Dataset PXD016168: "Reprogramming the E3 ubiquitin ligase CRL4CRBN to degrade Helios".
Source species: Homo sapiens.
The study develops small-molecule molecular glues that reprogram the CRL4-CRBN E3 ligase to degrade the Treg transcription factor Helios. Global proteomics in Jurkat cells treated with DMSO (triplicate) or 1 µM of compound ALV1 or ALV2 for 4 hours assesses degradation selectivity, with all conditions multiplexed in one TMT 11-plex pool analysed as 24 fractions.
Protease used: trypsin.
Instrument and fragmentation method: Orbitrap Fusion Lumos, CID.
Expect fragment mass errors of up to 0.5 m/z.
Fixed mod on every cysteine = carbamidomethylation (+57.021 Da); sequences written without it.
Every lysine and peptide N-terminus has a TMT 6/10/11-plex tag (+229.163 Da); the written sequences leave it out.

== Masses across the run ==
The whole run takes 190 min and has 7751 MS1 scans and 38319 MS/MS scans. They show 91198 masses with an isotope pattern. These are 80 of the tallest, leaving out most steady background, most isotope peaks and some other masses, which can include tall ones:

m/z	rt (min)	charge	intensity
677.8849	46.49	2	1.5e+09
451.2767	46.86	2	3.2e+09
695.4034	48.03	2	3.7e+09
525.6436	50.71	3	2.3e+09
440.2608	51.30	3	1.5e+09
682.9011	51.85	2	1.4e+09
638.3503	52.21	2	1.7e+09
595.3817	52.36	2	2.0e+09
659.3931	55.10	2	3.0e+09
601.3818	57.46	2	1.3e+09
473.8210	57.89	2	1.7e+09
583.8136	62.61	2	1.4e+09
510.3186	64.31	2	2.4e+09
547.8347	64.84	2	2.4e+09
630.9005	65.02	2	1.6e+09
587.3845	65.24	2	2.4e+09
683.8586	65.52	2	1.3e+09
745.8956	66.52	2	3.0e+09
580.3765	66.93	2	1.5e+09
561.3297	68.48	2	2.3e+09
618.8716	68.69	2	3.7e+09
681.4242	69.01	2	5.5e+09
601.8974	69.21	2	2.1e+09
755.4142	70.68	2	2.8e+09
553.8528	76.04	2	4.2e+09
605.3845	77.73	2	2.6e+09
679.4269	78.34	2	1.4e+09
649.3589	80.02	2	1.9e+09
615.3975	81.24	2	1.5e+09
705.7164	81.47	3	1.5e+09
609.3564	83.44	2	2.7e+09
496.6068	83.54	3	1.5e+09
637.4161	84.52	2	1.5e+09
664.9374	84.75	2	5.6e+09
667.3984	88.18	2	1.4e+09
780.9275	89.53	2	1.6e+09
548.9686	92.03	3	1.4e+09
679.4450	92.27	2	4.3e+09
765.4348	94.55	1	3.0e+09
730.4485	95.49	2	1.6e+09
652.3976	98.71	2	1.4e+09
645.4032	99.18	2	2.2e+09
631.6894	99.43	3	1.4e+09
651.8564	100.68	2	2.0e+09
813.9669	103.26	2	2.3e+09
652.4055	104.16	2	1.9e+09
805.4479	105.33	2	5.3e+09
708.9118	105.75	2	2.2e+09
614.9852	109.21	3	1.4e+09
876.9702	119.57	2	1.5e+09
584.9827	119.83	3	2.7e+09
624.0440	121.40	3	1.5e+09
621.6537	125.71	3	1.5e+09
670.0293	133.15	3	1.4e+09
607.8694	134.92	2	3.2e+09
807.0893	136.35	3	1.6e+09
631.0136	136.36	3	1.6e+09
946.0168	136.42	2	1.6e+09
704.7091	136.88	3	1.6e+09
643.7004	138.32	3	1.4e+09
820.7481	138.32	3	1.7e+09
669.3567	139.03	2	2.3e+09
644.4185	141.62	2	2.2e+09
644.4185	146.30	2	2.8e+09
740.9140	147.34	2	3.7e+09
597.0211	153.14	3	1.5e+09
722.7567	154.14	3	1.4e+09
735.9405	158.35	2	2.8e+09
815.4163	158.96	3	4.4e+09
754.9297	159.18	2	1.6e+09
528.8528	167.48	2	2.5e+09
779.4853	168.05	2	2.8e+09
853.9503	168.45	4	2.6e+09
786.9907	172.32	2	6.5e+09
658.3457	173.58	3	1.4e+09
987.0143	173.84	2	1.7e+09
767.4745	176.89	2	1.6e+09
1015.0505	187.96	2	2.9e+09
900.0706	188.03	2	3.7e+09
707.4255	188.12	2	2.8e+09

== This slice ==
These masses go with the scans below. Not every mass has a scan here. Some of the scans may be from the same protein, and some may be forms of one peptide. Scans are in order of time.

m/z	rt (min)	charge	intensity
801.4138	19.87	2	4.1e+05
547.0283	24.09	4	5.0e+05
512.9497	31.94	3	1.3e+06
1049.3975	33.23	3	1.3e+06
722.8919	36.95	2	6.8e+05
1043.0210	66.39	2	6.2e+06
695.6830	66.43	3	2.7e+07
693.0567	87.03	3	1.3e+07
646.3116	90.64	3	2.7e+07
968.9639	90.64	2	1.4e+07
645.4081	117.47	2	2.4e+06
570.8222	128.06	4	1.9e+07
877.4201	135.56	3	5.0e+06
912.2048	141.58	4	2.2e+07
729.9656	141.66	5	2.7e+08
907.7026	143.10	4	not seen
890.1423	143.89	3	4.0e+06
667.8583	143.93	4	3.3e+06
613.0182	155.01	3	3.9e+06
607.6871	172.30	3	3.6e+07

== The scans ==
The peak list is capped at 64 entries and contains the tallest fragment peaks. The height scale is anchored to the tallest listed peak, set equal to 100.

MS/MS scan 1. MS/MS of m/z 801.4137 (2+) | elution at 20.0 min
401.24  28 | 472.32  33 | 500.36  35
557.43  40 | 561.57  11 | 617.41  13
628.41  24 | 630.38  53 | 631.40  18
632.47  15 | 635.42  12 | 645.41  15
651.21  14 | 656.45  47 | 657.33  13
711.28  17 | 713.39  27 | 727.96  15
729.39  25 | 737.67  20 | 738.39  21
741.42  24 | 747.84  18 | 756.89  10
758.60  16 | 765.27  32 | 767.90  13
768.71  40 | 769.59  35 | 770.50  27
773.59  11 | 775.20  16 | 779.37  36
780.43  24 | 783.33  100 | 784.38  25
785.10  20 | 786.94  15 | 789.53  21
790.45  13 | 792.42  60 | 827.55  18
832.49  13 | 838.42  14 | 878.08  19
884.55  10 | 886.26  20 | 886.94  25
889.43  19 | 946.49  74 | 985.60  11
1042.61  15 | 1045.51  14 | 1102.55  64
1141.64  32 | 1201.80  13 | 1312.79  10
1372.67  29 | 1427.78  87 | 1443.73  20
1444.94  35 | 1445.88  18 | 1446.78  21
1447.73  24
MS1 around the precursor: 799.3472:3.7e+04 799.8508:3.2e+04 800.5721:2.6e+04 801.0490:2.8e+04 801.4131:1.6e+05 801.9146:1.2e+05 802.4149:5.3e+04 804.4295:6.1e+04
Peak identities:
y7	617.41
y10 +GGT	832.49
y11 +G	889.43
y12 +G	946.49
y13 +V	1045.51
y14 +G	1102.55
b3 +GGG	401.24
b4 +V	500.36
b5 +G	557.43
b6 +V	656.45
b7 +G	713.39
b8 +G	770.50
b9 +G	827.55
b10 +G	884.55
b11 +T	985.60
b12 +G	1042.61
b13 +V	1141.64
b16 +GGG	1312.79
b17 +D	1427.78
a4	472.32
a6	628.41
prec-H2O 2+	792.42
b6 13C	657.33
Best candidate: GGGVGVGGGGTGVGGGDR, almost certain, 99%

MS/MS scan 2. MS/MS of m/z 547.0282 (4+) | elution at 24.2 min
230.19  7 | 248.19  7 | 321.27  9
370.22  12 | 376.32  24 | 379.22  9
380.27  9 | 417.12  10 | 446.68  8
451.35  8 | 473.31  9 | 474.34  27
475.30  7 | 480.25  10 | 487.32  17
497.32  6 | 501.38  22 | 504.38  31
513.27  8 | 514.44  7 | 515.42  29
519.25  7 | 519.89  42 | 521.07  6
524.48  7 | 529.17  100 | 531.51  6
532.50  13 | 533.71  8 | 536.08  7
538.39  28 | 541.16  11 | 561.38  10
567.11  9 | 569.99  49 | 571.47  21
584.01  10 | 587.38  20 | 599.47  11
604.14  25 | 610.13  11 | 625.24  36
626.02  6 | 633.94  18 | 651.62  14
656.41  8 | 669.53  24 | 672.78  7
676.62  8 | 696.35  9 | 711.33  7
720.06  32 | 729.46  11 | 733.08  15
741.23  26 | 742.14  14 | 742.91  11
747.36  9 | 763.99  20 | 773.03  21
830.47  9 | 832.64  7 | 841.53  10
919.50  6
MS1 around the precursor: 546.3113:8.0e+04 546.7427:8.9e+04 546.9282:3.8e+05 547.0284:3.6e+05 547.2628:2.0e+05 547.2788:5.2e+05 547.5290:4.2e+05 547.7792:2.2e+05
Peak identities:
y1 +K	376.32
y2 +Q	504.38
y3 2+ +H	321.27
y6 2+ +CIS	501.38
y7 2+ +H	569.99
y8 2+ +Q	633.94
y9 2+ +A	669.53
y10 2+ +T	720.06
b2 +ED	474.34
b3 +I	587.38
b4 +C	747.36
b6 +TA	919.50
b7 2+ +Q	524.48
b9 2+ +HC	672.78
b11 2+ +IS	773.03
y2-NH3	487.32
b5-H2O	830.47
b7-H2O 2+	515.42
b8-H2O 2+	584.01
b11-H2O 2+	763.99
b12-H2O 2+	832.64
b10 2+ or b4-H2O	729.46
y5 or b12 2+	841.53
b2 13C	475.30
Best candidate: EDICTAQHCISHQK, almost certain, 99%

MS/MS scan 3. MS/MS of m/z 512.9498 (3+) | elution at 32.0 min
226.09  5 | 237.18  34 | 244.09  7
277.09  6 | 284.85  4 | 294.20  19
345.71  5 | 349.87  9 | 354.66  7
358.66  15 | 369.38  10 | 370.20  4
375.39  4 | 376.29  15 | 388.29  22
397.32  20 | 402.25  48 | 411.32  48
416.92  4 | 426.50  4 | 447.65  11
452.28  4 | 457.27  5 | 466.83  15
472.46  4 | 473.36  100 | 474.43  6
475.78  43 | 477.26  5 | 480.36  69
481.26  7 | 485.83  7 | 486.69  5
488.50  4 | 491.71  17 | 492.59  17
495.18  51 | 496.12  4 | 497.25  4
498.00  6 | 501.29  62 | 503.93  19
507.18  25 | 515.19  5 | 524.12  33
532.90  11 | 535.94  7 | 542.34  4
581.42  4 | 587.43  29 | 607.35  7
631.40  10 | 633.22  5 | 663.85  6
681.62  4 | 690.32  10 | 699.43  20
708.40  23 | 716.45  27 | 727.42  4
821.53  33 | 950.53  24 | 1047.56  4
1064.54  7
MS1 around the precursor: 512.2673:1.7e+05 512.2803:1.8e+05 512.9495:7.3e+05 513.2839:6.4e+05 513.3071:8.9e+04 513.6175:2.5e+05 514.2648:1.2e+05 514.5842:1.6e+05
Peak identities:
y1 +K	376.29
y2 +P	473.36
y2 2+	237.18
y3 +N	587.43
y3 2+	294.20
y4 +E	716.45
y4 2+	358.66
b3 +ETM[Oxidation]	607.35
b4 +T	708.40
b5 +I	821.53
b5 2+	411.32
b6 +E	950.53
b6 2+	475.78
b7 +N	1064.54
b7 2+	532.90
y4-NH3	699.43
y4-H2O 2+	349.87
b4-H2O	690.32
b4-H2O 2+	345.71
b5-H2O 2+	402.25
b6-H2O 2+	466.83
b7-NH3	1047.56
b7-H2O 2+	524.12
prec-H2O 3+	507.18
y2 13C	474.43
Best candidate: ETM[Oxidation]TIENPK, almost certain, 99%

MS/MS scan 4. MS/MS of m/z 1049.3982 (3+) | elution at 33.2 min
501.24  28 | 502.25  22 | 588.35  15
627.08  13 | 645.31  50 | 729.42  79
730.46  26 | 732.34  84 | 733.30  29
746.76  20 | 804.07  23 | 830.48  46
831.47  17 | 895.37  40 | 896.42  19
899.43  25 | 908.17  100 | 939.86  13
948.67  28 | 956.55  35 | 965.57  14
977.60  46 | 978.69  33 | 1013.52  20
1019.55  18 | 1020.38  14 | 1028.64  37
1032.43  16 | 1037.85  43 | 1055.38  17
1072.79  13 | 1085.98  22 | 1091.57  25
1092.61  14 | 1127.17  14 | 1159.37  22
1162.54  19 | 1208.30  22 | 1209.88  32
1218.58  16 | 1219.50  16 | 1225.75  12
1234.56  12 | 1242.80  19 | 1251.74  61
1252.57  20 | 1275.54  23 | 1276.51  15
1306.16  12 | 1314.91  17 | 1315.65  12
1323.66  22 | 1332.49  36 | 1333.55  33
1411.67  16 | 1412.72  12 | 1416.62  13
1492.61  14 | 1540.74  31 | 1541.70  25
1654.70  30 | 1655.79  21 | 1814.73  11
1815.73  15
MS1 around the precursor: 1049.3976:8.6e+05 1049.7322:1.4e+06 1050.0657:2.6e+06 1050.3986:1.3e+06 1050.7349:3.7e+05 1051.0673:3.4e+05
Peak identities:
y4	501.24
y6 +GS	645.31
y7 +S	732.34
y8 +Y	895.37
y9 +C	1055.38
y10 +Y	1218.58
y11 +G	1275.54
y12 +G	1332.49
y13 +C	1492.61
y13 2+	746.76
y14 2+ +N	804.07
y16 2+ +CE	948.67
y17 2+ +C	1028.64
y20 2+ +TM[Oxidation]N	1209.88
b5	729.42
b6 +T	830.48
b7 +M[Oxidation]	977.60
b8 +N	1091.57
b10 +CC	1411.67
b11 +E	1540.74
b12 +N	1654.70
b13 +C	1814.73
b13 2+	908.17
b18 2+	1208.30
b21 2+ +SGS	1323.66
y17-H2O 2+	1019.55
b9-NH3	1234.56
y5 or a4	588.35
b19 2+ or b9	1251.74
b5 13C	730.46
y7 13C	733.30
b6 13C	831.47
y8 13C	896.42
b7 13C	978.69
b8 13C	1092.61
y11 13C	1276.51
y12 13C	1333.55
b10 13C	1412.72
b11 13C	1541.70
b12 13C	1655.79
b13 13C	1815.73
Best candidate: SANNLTM[Oxidation]NCCENCGGYCYSGSGQCH, almost certain, 99%

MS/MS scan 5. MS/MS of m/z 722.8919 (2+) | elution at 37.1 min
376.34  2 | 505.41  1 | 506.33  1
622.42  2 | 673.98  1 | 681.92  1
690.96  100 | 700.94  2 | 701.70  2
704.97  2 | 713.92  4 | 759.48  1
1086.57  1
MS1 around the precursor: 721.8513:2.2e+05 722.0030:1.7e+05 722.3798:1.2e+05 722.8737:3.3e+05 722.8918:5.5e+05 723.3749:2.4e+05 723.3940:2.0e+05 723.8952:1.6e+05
Peak identities:
y1 +K	376.34
b5	759.48
prec-H2O 2+	713.92
Best candidate: EATEVYM[Oxidation]K, highly likely, 90%

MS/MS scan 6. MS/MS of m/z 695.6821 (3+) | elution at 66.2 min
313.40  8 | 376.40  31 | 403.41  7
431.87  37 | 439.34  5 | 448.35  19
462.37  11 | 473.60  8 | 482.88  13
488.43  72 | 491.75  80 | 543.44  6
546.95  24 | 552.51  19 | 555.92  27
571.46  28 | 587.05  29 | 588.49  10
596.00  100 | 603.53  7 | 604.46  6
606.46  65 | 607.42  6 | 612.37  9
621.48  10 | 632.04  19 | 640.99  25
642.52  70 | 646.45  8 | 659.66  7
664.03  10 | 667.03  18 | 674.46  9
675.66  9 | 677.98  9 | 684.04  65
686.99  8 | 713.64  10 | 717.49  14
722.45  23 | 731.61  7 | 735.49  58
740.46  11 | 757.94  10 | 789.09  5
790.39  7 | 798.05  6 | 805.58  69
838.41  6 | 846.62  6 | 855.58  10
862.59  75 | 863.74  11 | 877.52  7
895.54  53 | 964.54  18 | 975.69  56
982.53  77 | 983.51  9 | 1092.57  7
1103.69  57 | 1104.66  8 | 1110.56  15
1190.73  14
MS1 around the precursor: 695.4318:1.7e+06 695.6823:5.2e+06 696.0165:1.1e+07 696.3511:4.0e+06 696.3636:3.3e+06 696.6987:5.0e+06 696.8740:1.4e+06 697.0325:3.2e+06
Peak identities:
y1 +K	376.40
y3 +DD	606.46
y4 +E	735.49
y5 +C	895.54
y5 2+	448.35
y6 +S	982.53
y6 2+	491.75
y7 +Q	1110.56
y7 2+	555.92
y8 2+ +L	612.37
y9 2+ +G	640.99
y10 2+ +Y	722.45
y11 2+ +A	757.94
b3 +NNI	571.46
b4 +A	642.52
b5 +Y	805.58
b5 2+	403.41
b6 +G	862.59
b6 2+	431.87
b7 +L	975.69
b7 2+	488.43
b8 +Q	1103.69
b8 2+	552.51
b9 +S	1190.73
b9 2+	596.00
b11 2+ +CE	740.46
b12 2+ +D	798.05
b13 2+ +D	855.58
y3-H2O	588.49
y4-H2O	717.49
y5-H2O	877.52
y6-H2O	964.54
y7-H2O	1092.57
y7-H2O 2+	546.95
y8-H2O 2+	603.53
y9-H2O 2+	632.04
y10-H2O 2+	713.64
b9-H2O 2+	587.05
b10-H2O 2+	667.03
b11-H2O 2+	731.61
b12-H2O 2+	789.09
b13-H2O 2+	846.62
y3 13C	607.42
b6 13C	863.74
y6 13C	983.51
b8 13C	1104.66
Best candidate: NNIAYGLQSCEDDK, almost certain, 99%

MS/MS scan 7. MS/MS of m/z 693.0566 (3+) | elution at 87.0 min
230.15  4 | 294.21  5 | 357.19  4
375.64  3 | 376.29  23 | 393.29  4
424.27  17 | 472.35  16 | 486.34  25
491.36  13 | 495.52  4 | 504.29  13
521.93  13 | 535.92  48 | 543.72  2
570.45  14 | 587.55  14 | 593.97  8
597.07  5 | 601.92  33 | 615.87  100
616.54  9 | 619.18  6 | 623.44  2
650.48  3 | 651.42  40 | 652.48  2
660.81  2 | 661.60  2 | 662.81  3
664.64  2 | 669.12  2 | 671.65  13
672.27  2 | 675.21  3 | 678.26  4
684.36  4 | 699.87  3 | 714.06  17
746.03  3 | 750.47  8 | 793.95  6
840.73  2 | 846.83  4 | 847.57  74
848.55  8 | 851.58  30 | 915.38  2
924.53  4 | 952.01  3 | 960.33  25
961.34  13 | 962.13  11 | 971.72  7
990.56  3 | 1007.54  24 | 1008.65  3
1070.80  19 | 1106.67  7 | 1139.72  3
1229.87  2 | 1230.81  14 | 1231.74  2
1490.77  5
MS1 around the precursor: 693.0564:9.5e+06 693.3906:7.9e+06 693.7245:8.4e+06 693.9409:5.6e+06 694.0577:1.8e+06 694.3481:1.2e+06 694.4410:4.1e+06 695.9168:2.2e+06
Peak identities:
y1 +K	376.29
y2 +D	491.36
y3 +C	651.42
y4 +V	750.47
y5 +P	847.57
y5 2+	424.27
y6 +C	1007.54
y6 2+	504.29
y7 +V	1106.67
y10 +PTW	1490.77
y10 2+	746.03
b1 +K	587.55
b1 2+	294.21
b3 2+ +PT	393.29
b4 +W	971.72
b4 2+	486.34
b5 +V	1070.80
b5 2+	535.92
b6 +C	1230.81
b6 2+	615.87
b7 2+ +P	664.64
b8 2+ +V	714.06
b9 2+ +C	793.95
b10 2+ +D	851.58
y6-NH3	990.56
y3 13C	652.48
y5 13C	848.55
y6 13C	1008.65
b6 13C	1231.74
Best candidate: KPTWVCPVCDK, almost certain, 99%

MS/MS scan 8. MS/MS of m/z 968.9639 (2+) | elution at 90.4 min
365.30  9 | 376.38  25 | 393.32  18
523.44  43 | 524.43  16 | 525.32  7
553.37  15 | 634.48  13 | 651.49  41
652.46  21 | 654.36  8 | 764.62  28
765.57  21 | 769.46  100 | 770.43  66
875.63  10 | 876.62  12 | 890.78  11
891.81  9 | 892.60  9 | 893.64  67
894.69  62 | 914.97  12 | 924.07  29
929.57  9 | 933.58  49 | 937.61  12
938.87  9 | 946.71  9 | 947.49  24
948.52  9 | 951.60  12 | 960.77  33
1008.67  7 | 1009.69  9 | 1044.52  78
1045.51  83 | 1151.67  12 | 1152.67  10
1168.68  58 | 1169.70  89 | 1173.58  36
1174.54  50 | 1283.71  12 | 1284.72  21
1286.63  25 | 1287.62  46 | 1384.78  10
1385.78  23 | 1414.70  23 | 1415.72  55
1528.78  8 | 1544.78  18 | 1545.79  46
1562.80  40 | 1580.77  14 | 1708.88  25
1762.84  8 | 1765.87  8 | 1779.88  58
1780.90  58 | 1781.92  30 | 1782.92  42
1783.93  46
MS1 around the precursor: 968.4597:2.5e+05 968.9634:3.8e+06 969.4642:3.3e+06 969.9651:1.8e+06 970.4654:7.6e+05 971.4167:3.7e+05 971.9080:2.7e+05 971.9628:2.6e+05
Peak identities:
y1 +K	376.38
y2 +F	523.44
y3 +Q	651.49
y4 +I	764.62
y5 +E	893.64
y6 +D	1008.67
y7 +C	1168.68
y8 +D	1283.71
y9 +T	1384.78
y10 +C	1544.78
b1 +Y	393.32
b2 +C	553.37
b3 +T	654.36
b4 +D	769.46
b5 +C	929.57
b6 +D	1044.52
b7 +E	1173.58
b8 +I	1286.63
b9 +Q	1414.70
y3-NH3	634.48
y5-H2O	875.63
y5-NH3	876.62
y7-NH3	1151.67
a1	365.30
y2 13C	524.43
y3 13C	652.46
y7-NH3 13C	1152.67
Best candidate: YCTDCDEIQFK, almost certain, 99%

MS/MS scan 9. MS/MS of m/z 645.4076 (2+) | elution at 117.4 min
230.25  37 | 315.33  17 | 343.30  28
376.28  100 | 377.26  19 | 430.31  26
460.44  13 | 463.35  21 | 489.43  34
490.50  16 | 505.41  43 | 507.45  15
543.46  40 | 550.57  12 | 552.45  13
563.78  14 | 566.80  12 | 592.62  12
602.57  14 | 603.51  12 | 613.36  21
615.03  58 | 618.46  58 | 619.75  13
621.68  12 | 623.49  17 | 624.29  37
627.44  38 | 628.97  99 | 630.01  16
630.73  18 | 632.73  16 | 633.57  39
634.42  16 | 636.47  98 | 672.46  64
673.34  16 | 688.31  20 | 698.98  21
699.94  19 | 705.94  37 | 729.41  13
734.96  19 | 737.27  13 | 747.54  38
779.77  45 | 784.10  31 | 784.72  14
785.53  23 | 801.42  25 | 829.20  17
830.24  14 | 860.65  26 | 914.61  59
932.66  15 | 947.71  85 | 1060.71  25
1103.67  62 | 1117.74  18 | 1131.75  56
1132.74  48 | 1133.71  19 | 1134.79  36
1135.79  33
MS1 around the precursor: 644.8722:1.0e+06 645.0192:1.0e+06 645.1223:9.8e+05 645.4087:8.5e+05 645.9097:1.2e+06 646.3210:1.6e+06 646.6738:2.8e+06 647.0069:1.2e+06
Peak identities:
y1 +K	376.28
y2 +L	489.43
y3 +E	618.46
y4 +E	747.54
y5 +L	860.65
y6 +S	947.71
b1 +L	343.30
b2 +S	430.31
b3 +L	543.46
b4 +E	672.46
b5 +E	801.42
b6 +L	914.61
a1	315.33
prec-H2O 2+	636.47
y1 13C	377.26
b4 13C	673.34
Best candidate: LSLEELK, highly likely, 90%; alternatively LTVEELK, less likely, 5%

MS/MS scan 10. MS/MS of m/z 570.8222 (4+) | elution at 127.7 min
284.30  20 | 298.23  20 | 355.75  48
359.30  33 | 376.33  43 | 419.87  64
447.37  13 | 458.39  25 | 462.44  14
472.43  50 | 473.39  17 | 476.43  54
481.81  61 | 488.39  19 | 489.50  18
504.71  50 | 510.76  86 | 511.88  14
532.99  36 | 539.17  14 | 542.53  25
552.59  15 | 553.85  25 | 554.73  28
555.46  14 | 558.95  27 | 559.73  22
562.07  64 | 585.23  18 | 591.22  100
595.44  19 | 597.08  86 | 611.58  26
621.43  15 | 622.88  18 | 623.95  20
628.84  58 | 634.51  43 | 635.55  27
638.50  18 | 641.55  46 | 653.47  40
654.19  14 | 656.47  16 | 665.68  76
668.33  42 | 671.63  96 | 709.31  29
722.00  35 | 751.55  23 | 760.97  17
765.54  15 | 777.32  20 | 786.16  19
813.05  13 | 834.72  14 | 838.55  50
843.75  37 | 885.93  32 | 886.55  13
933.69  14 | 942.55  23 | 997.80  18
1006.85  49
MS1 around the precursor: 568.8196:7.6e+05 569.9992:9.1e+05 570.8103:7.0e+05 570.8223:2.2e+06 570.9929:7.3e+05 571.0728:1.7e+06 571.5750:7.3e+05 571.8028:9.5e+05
Peak identities:
y5	638.50
y6 +I	751.55
y8 2+ +HS	488.39
y11 2+ +LQL	665.68
y13 2+ +QL	786.16
y14 2+ +D	843.75
y16 3+ +VH	641.55
b1 +E	359.30
b2 +V	458.39
b3 +H	595.44
b3 2+	298.23
b4 2+ +D	355.75
b6 2+ +QL	476.43
b7 2+ +L	532.99
b8 2+ +Q	597.08
b9 2+ +L	653.47
b11 2+ +HS	765.54
b13 2+ +IQ	885.93
b13 3+	591.22
b14 2+ +L	942.55
b15 2+ +Q	1006.85
b15 3+	671.63
y5-NH3	621.43
b12-H2O 2+	813.05
b15-H2O 2+	997.80
b5 2+ or y7 2+	419.87
y12 3+ or b10 3+	481.81
y12 2+ or b10 2+	722.00
y7 or b5	838.55
b14-H2O 2+ or b6-H2O	933.69
Best candidate: EVHDQLLQLHSIQLQLH, almost certain, 99%

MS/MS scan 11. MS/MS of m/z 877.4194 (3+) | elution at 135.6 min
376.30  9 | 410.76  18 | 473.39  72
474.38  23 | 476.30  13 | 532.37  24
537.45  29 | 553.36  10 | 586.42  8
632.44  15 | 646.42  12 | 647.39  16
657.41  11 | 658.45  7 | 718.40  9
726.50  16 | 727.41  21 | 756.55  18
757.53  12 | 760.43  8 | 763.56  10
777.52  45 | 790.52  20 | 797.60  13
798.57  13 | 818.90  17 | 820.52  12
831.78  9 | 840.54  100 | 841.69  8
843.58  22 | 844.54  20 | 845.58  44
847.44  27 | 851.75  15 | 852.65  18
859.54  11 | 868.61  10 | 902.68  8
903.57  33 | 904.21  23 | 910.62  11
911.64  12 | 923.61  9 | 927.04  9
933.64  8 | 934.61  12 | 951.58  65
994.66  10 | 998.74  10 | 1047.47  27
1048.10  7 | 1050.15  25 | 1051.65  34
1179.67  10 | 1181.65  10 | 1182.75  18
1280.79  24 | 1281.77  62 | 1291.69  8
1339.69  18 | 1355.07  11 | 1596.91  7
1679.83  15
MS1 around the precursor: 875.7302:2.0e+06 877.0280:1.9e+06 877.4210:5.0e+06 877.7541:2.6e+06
Peak identities:
y6	532.37
y7 +D	647.39
y8 +L	760.43
y9 +S	847.44
y10 +F	994.66
y11 +G	1051.65
y12 +Q	1179.67
y13 +C	1339.69
y16 +PGW	1679.83
y16 2+	840.54
y18 2+ +GM	934.61
y20 2+ +PE	1047.47
b3 +GIH	537.45
b6 +PEG	820.52
b6 2+	410.76
b7 +M	951.58
b7 2+	476.30
b9 2+ +PG	553.36
b10 +W	1291.69
b10 2+	646.42
b11 2+ +C	726.50
b12 2+ +Q	790.52
b13 2+ +G	818.90
b17 2+	1050.15
b7-H2O	933.64
b15-H2O 2+	927.04
a7	923.61
b5 or y14 2+	763.56
Best candidate: GIHPEGMPGWCQGFSLDGGSGVR, almost certain, 99%

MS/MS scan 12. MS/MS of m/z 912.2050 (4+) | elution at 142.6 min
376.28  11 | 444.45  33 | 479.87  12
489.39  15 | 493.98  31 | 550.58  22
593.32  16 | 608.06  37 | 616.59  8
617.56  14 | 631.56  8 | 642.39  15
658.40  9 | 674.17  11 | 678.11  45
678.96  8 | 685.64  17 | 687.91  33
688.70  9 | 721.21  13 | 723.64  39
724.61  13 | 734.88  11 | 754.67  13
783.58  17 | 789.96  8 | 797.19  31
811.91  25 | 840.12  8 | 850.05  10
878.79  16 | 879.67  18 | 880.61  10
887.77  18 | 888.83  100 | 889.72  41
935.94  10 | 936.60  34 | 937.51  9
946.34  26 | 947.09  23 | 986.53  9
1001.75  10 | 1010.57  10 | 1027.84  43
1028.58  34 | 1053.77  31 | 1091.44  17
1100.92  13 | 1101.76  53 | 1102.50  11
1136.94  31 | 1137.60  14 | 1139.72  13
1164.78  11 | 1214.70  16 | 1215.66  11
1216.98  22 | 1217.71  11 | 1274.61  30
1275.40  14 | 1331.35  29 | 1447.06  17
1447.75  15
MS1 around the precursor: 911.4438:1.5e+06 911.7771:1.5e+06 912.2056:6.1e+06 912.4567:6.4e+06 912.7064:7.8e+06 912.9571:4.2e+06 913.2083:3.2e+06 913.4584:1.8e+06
Peak identities:
y1 +K	376.28
y2 +L	489.39
y3 +Q	617.56
y4 +H	754.67
y13 2+	840.12
y15 2+ +DP	946.34
y16 2+ +Y	1027.84
y17 2+ +F	1100.92
y18 2+ +A	1136.94
y19 2+ +C	1216.98
y20 3+ +D	850.05
b3 +YQH	658.40
b6 2+ +TGA	444.45
b7 +V	986.53
b7 2+	493.98
b8 2+ +L	550.58
b9 +D	1214.70
b9 2+	608.06
b10 2+ +C	687.91
b11 2+ +A	723.64
b12 2+ +F	797.19
b14 2+ +YD	935.94
b24 2+	1447.06
b25 3+ +H	1010.57
y16 3+ or y10 2+	685.64
y14 2+ or b22 3+	888.83
b9 13C	1215.66
Best candidate: YQHTGAVLDCAFYDPTHAWSGGLDHQLK, almost certain, 99%

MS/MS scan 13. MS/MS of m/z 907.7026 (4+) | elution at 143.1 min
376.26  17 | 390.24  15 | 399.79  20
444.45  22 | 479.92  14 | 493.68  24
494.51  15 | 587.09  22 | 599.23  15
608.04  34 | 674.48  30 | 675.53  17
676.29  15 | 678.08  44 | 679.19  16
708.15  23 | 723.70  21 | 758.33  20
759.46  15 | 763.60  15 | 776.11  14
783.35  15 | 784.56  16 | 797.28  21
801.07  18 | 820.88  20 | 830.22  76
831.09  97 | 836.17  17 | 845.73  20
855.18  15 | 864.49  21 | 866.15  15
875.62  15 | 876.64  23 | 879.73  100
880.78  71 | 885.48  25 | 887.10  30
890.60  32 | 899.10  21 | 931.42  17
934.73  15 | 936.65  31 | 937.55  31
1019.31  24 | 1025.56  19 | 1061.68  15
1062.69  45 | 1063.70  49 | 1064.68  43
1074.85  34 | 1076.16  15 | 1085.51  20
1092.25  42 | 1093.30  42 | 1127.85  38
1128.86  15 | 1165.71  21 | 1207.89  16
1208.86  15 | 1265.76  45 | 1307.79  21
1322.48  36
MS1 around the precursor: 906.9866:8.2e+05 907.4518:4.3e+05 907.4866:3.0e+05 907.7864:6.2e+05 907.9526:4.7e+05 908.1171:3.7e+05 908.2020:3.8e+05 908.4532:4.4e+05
Peak identities:
y1 +K	376.26
y9	1165.71
y13 2+	831.09
y14 2+ +P	879.73
y17 2+ +FYD	1092.25
y18 2+ +A	1127.85
y19 2+ +C	1207.89
b6 2+	444.45
b7 2+ +V	493.68
b9 2+ +LD	608.04
b11 2+ +CA	723.70
y8-NH3	1061.68
Best candidate: YQHTGAVLDCAFYDPTHAWSGGLD[Dehydrated]HQLK, less likely, 25%; alternatively YQHTGAVLDCAFYDPTHAWS[Dehydrated]GGLDHQLK, less likely, 10%

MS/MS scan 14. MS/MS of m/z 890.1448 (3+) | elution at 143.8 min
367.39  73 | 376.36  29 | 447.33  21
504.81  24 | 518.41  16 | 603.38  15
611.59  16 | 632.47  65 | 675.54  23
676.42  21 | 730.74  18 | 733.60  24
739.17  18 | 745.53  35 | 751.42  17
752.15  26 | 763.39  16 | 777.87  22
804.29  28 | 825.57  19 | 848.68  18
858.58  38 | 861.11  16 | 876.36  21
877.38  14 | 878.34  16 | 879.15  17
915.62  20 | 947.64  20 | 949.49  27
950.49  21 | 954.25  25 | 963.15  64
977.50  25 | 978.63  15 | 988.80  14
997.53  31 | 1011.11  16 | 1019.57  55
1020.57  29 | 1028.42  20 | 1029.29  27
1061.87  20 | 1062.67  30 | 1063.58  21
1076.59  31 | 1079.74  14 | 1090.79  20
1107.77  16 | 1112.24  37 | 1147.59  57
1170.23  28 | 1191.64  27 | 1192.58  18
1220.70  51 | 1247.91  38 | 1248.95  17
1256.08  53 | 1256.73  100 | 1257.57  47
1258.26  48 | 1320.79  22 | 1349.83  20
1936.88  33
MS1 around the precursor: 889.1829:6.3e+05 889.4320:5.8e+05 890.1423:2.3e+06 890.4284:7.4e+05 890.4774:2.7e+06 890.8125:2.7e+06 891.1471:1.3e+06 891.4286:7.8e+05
Peak identities:
y1 +K	376.36
y2 +K	733.60
y2 2+	367.39
y3 +D	848.68
y4 +E	977.50
y5 +L	1090.79
y6 2+ +M	611.59
y7 +Q	1349.83
y7 2+	675.54
y9 2+ +EQ	804.29
y12 2+ +SWI	997.53
y13 2+ +E	1061.87
y14 3+ +E	751.42
b5	763.39
b6 +W	949.49
b7 +I	1062.67
b8 +E	1191.64
b6 13C	950.49
y4 13C	978.63
b7 13C	1063.58
b8 13C	1192.58
Best candidate: TSEESWIEQQMLEDKK, almost certain, 99%

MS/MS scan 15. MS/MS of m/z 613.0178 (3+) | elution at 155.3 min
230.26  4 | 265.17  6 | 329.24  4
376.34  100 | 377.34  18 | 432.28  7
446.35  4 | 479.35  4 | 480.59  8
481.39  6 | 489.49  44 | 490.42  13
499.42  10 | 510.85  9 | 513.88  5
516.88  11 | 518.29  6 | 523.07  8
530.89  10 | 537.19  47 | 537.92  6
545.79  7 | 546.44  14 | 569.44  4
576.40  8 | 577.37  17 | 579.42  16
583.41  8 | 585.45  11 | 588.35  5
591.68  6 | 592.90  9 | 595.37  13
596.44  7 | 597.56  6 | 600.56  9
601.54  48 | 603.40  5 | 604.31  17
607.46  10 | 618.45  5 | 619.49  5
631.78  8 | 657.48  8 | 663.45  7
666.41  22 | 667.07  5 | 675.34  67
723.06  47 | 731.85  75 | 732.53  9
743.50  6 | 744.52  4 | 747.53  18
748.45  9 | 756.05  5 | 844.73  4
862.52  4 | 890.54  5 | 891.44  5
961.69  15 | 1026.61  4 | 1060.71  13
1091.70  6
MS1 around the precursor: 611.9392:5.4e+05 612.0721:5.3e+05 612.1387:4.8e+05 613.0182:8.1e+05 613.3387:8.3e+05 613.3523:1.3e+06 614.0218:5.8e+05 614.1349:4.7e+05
Peak identities:
y1 +K	376.34
y3 +EL	618.45
y4 +E	747.53
y8 2+	604.31
b2 +TT	432.28
b5 +PTL	743.50
b6 +M[Oxidation]	890.54
b10 2+	675.34
b11 2+ +L	731.85
y3-H2O	600.56
y8-H2O 2+	595.37
b7-H2O 2+	480.59
b8-H2O 2+	537.19
b9-H2O 2+	601.54
y2 or b7 2+	489.49
prec-H2O 3+	607.46
y1 13C	377.34
y4 13C	748.45
Best candidate: TTPTLM[Oxidation]SLEELK, almost certain, 99%

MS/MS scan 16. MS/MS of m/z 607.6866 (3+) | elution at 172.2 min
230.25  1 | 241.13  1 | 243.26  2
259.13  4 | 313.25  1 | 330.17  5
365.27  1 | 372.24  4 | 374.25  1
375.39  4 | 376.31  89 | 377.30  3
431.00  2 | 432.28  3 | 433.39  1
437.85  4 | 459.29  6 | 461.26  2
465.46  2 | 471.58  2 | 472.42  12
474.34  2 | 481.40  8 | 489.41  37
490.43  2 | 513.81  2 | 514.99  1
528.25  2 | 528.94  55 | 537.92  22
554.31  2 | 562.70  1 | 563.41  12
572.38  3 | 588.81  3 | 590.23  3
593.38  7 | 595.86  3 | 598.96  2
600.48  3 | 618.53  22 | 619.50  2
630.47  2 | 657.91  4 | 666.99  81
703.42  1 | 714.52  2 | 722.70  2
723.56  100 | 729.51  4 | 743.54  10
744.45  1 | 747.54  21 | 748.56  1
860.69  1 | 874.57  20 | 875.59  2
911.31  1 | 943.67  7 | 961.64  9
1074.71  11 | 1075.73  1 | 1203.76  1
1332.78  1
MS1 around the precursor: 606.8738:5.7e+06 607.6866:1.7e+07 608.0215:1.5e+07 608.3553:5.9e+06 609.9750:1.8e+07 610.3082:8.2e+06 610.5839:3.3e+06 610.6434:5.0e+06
Relative to scan 15, this peptide measures about 15.99 Da lighter. Shared peaks include that scan's b2, b5, y1, y3 and y4. Shifted by that mass, divided by the ion's charge: scan 15's b6 to 874.57, b10 2+ to 666.99, b11 2+ to 723.56.
Peak identities:
y1 +K	376.31
y2 +L	489.41
y3 +E	618.53
y4 +E	747.54
y5 2+ +L	431.00
b2 +TT	432.28
b4 +PT	630.47
b5 +L	743.54
b6 +M	874.57
b6 2+	437.85
b7 +S	961.64
b7 2+	481.40
b8 +L	1074.71
b8 2+	537.92
b9 +E	1203.76
b10 +E	1332.78
b10 2+	666.99
b11 2+ +L	723.56
y3-H2O	600.48
y4-H2O	729.51
b7-H2O	943.67
b8-H2O 2+	528.94
b9-H2O 2+	593.38
b10-H2O 2+	657.91
b11-H2O 2+	714.52
y2-NH3 or b7-H2O 2+	472.42
y1 13C	377.30
y2 13C	490.43
y3 13C	619.50
b5 13C	744.45
y4 13C	748.56
b6 13C	875.59
b8 13C	1075.73
Best candidate: TTPTLMSLEELK, almost certain, 99%

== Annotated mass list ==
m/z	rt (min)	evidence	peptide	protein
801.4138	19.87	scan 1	GGGVGVGGGGTGVGGGDR	OTUD5
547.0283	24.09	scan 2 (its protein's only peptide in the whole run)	EDICTAQHCISHQK	USP54 (rests on one peptide)
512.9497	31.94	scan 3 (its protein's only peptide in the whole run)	ETM[Oxidation]TIENPK	CTIF (rests on one peptide)
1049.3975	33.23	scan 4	SANNLTM[Oxidation]NCCENCGGYCYSGSGQCH	ZMYM4
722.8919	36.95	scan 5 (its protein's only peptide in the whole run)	EATEVYM[Oxidation]K	GBP3 (rests on one peptide)
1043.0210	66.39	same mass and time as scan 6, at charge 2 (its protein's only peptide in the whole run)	NNIAYGLQSCEDDK	TAP2 (rests on one peptide)
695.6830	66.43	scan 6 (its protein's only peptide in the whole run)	NNIAYGLQSCEDDK	TAP2 (rests on one peptide)
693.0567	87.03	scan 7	KPTWVCPVCDK	PIAS1
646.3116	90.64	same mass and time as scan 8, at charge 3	YCTDCDEIQFK	PIAS1
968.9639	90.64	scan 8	YCTDCDEIQFK	PIAS1
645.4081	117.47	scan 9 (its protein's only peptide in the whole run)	LSLEELK	SLC22A8 (rests on one peptide)
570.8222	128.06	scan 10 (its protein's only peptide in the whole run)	EVHDQLLQLHSIQLQLH	GOPC (rests on one peptide)
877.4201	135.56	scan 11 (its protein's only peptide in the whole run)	GIHPEGMPGWCQGFSLDGGSGVR	VPS13D (rests on one peptide)
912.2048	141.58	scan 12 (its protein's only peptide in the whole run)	YQHTGAVLDCAFYDPTHAWSGGLDHQLK	BUB3 (rests on one peptide)
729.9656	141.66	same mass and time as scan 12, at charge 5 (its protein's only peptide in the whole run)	YQHTGAVLDCAFYDPTHAWSGGLDHQLK	BUB3 (rests on one peptide)
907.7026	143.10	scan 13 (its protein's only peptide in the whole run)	YQHTGAVLDCAFYDPTHAWSGGLD[Dehydrated]HQLK (only a guess)	BUB3, if the peptide is right (rests on one peptide)
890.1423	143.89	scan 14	TSEESWIEQQMLEDKK	OTUD5
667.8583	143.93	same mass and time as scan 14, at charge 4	TSEESWIEQQMLEDKK	OTUD5
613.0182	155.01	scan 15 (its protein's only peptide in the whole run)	TTPTLM[Oxidation]SLEELK	UBASH3A (rests on one peptide)
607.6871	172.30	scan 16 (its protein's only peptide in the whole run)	TTPTLMSLEELK	UBASH3A (rests on one peptide)

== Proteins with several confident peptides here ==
- Scans 1 and 14: 2 peptides of OTU domain-containing protein 5 (OTUD5, Q96G74). These scans cover residues 33-50 and 371-386 of its 571 residues.
- Scans 7 and 8: 2 peptides of E3 SUMO-protein ligase PIAS1 (PIAS1, O75925). These scans cover residues 369-379 and 398-408 of its 651 residues.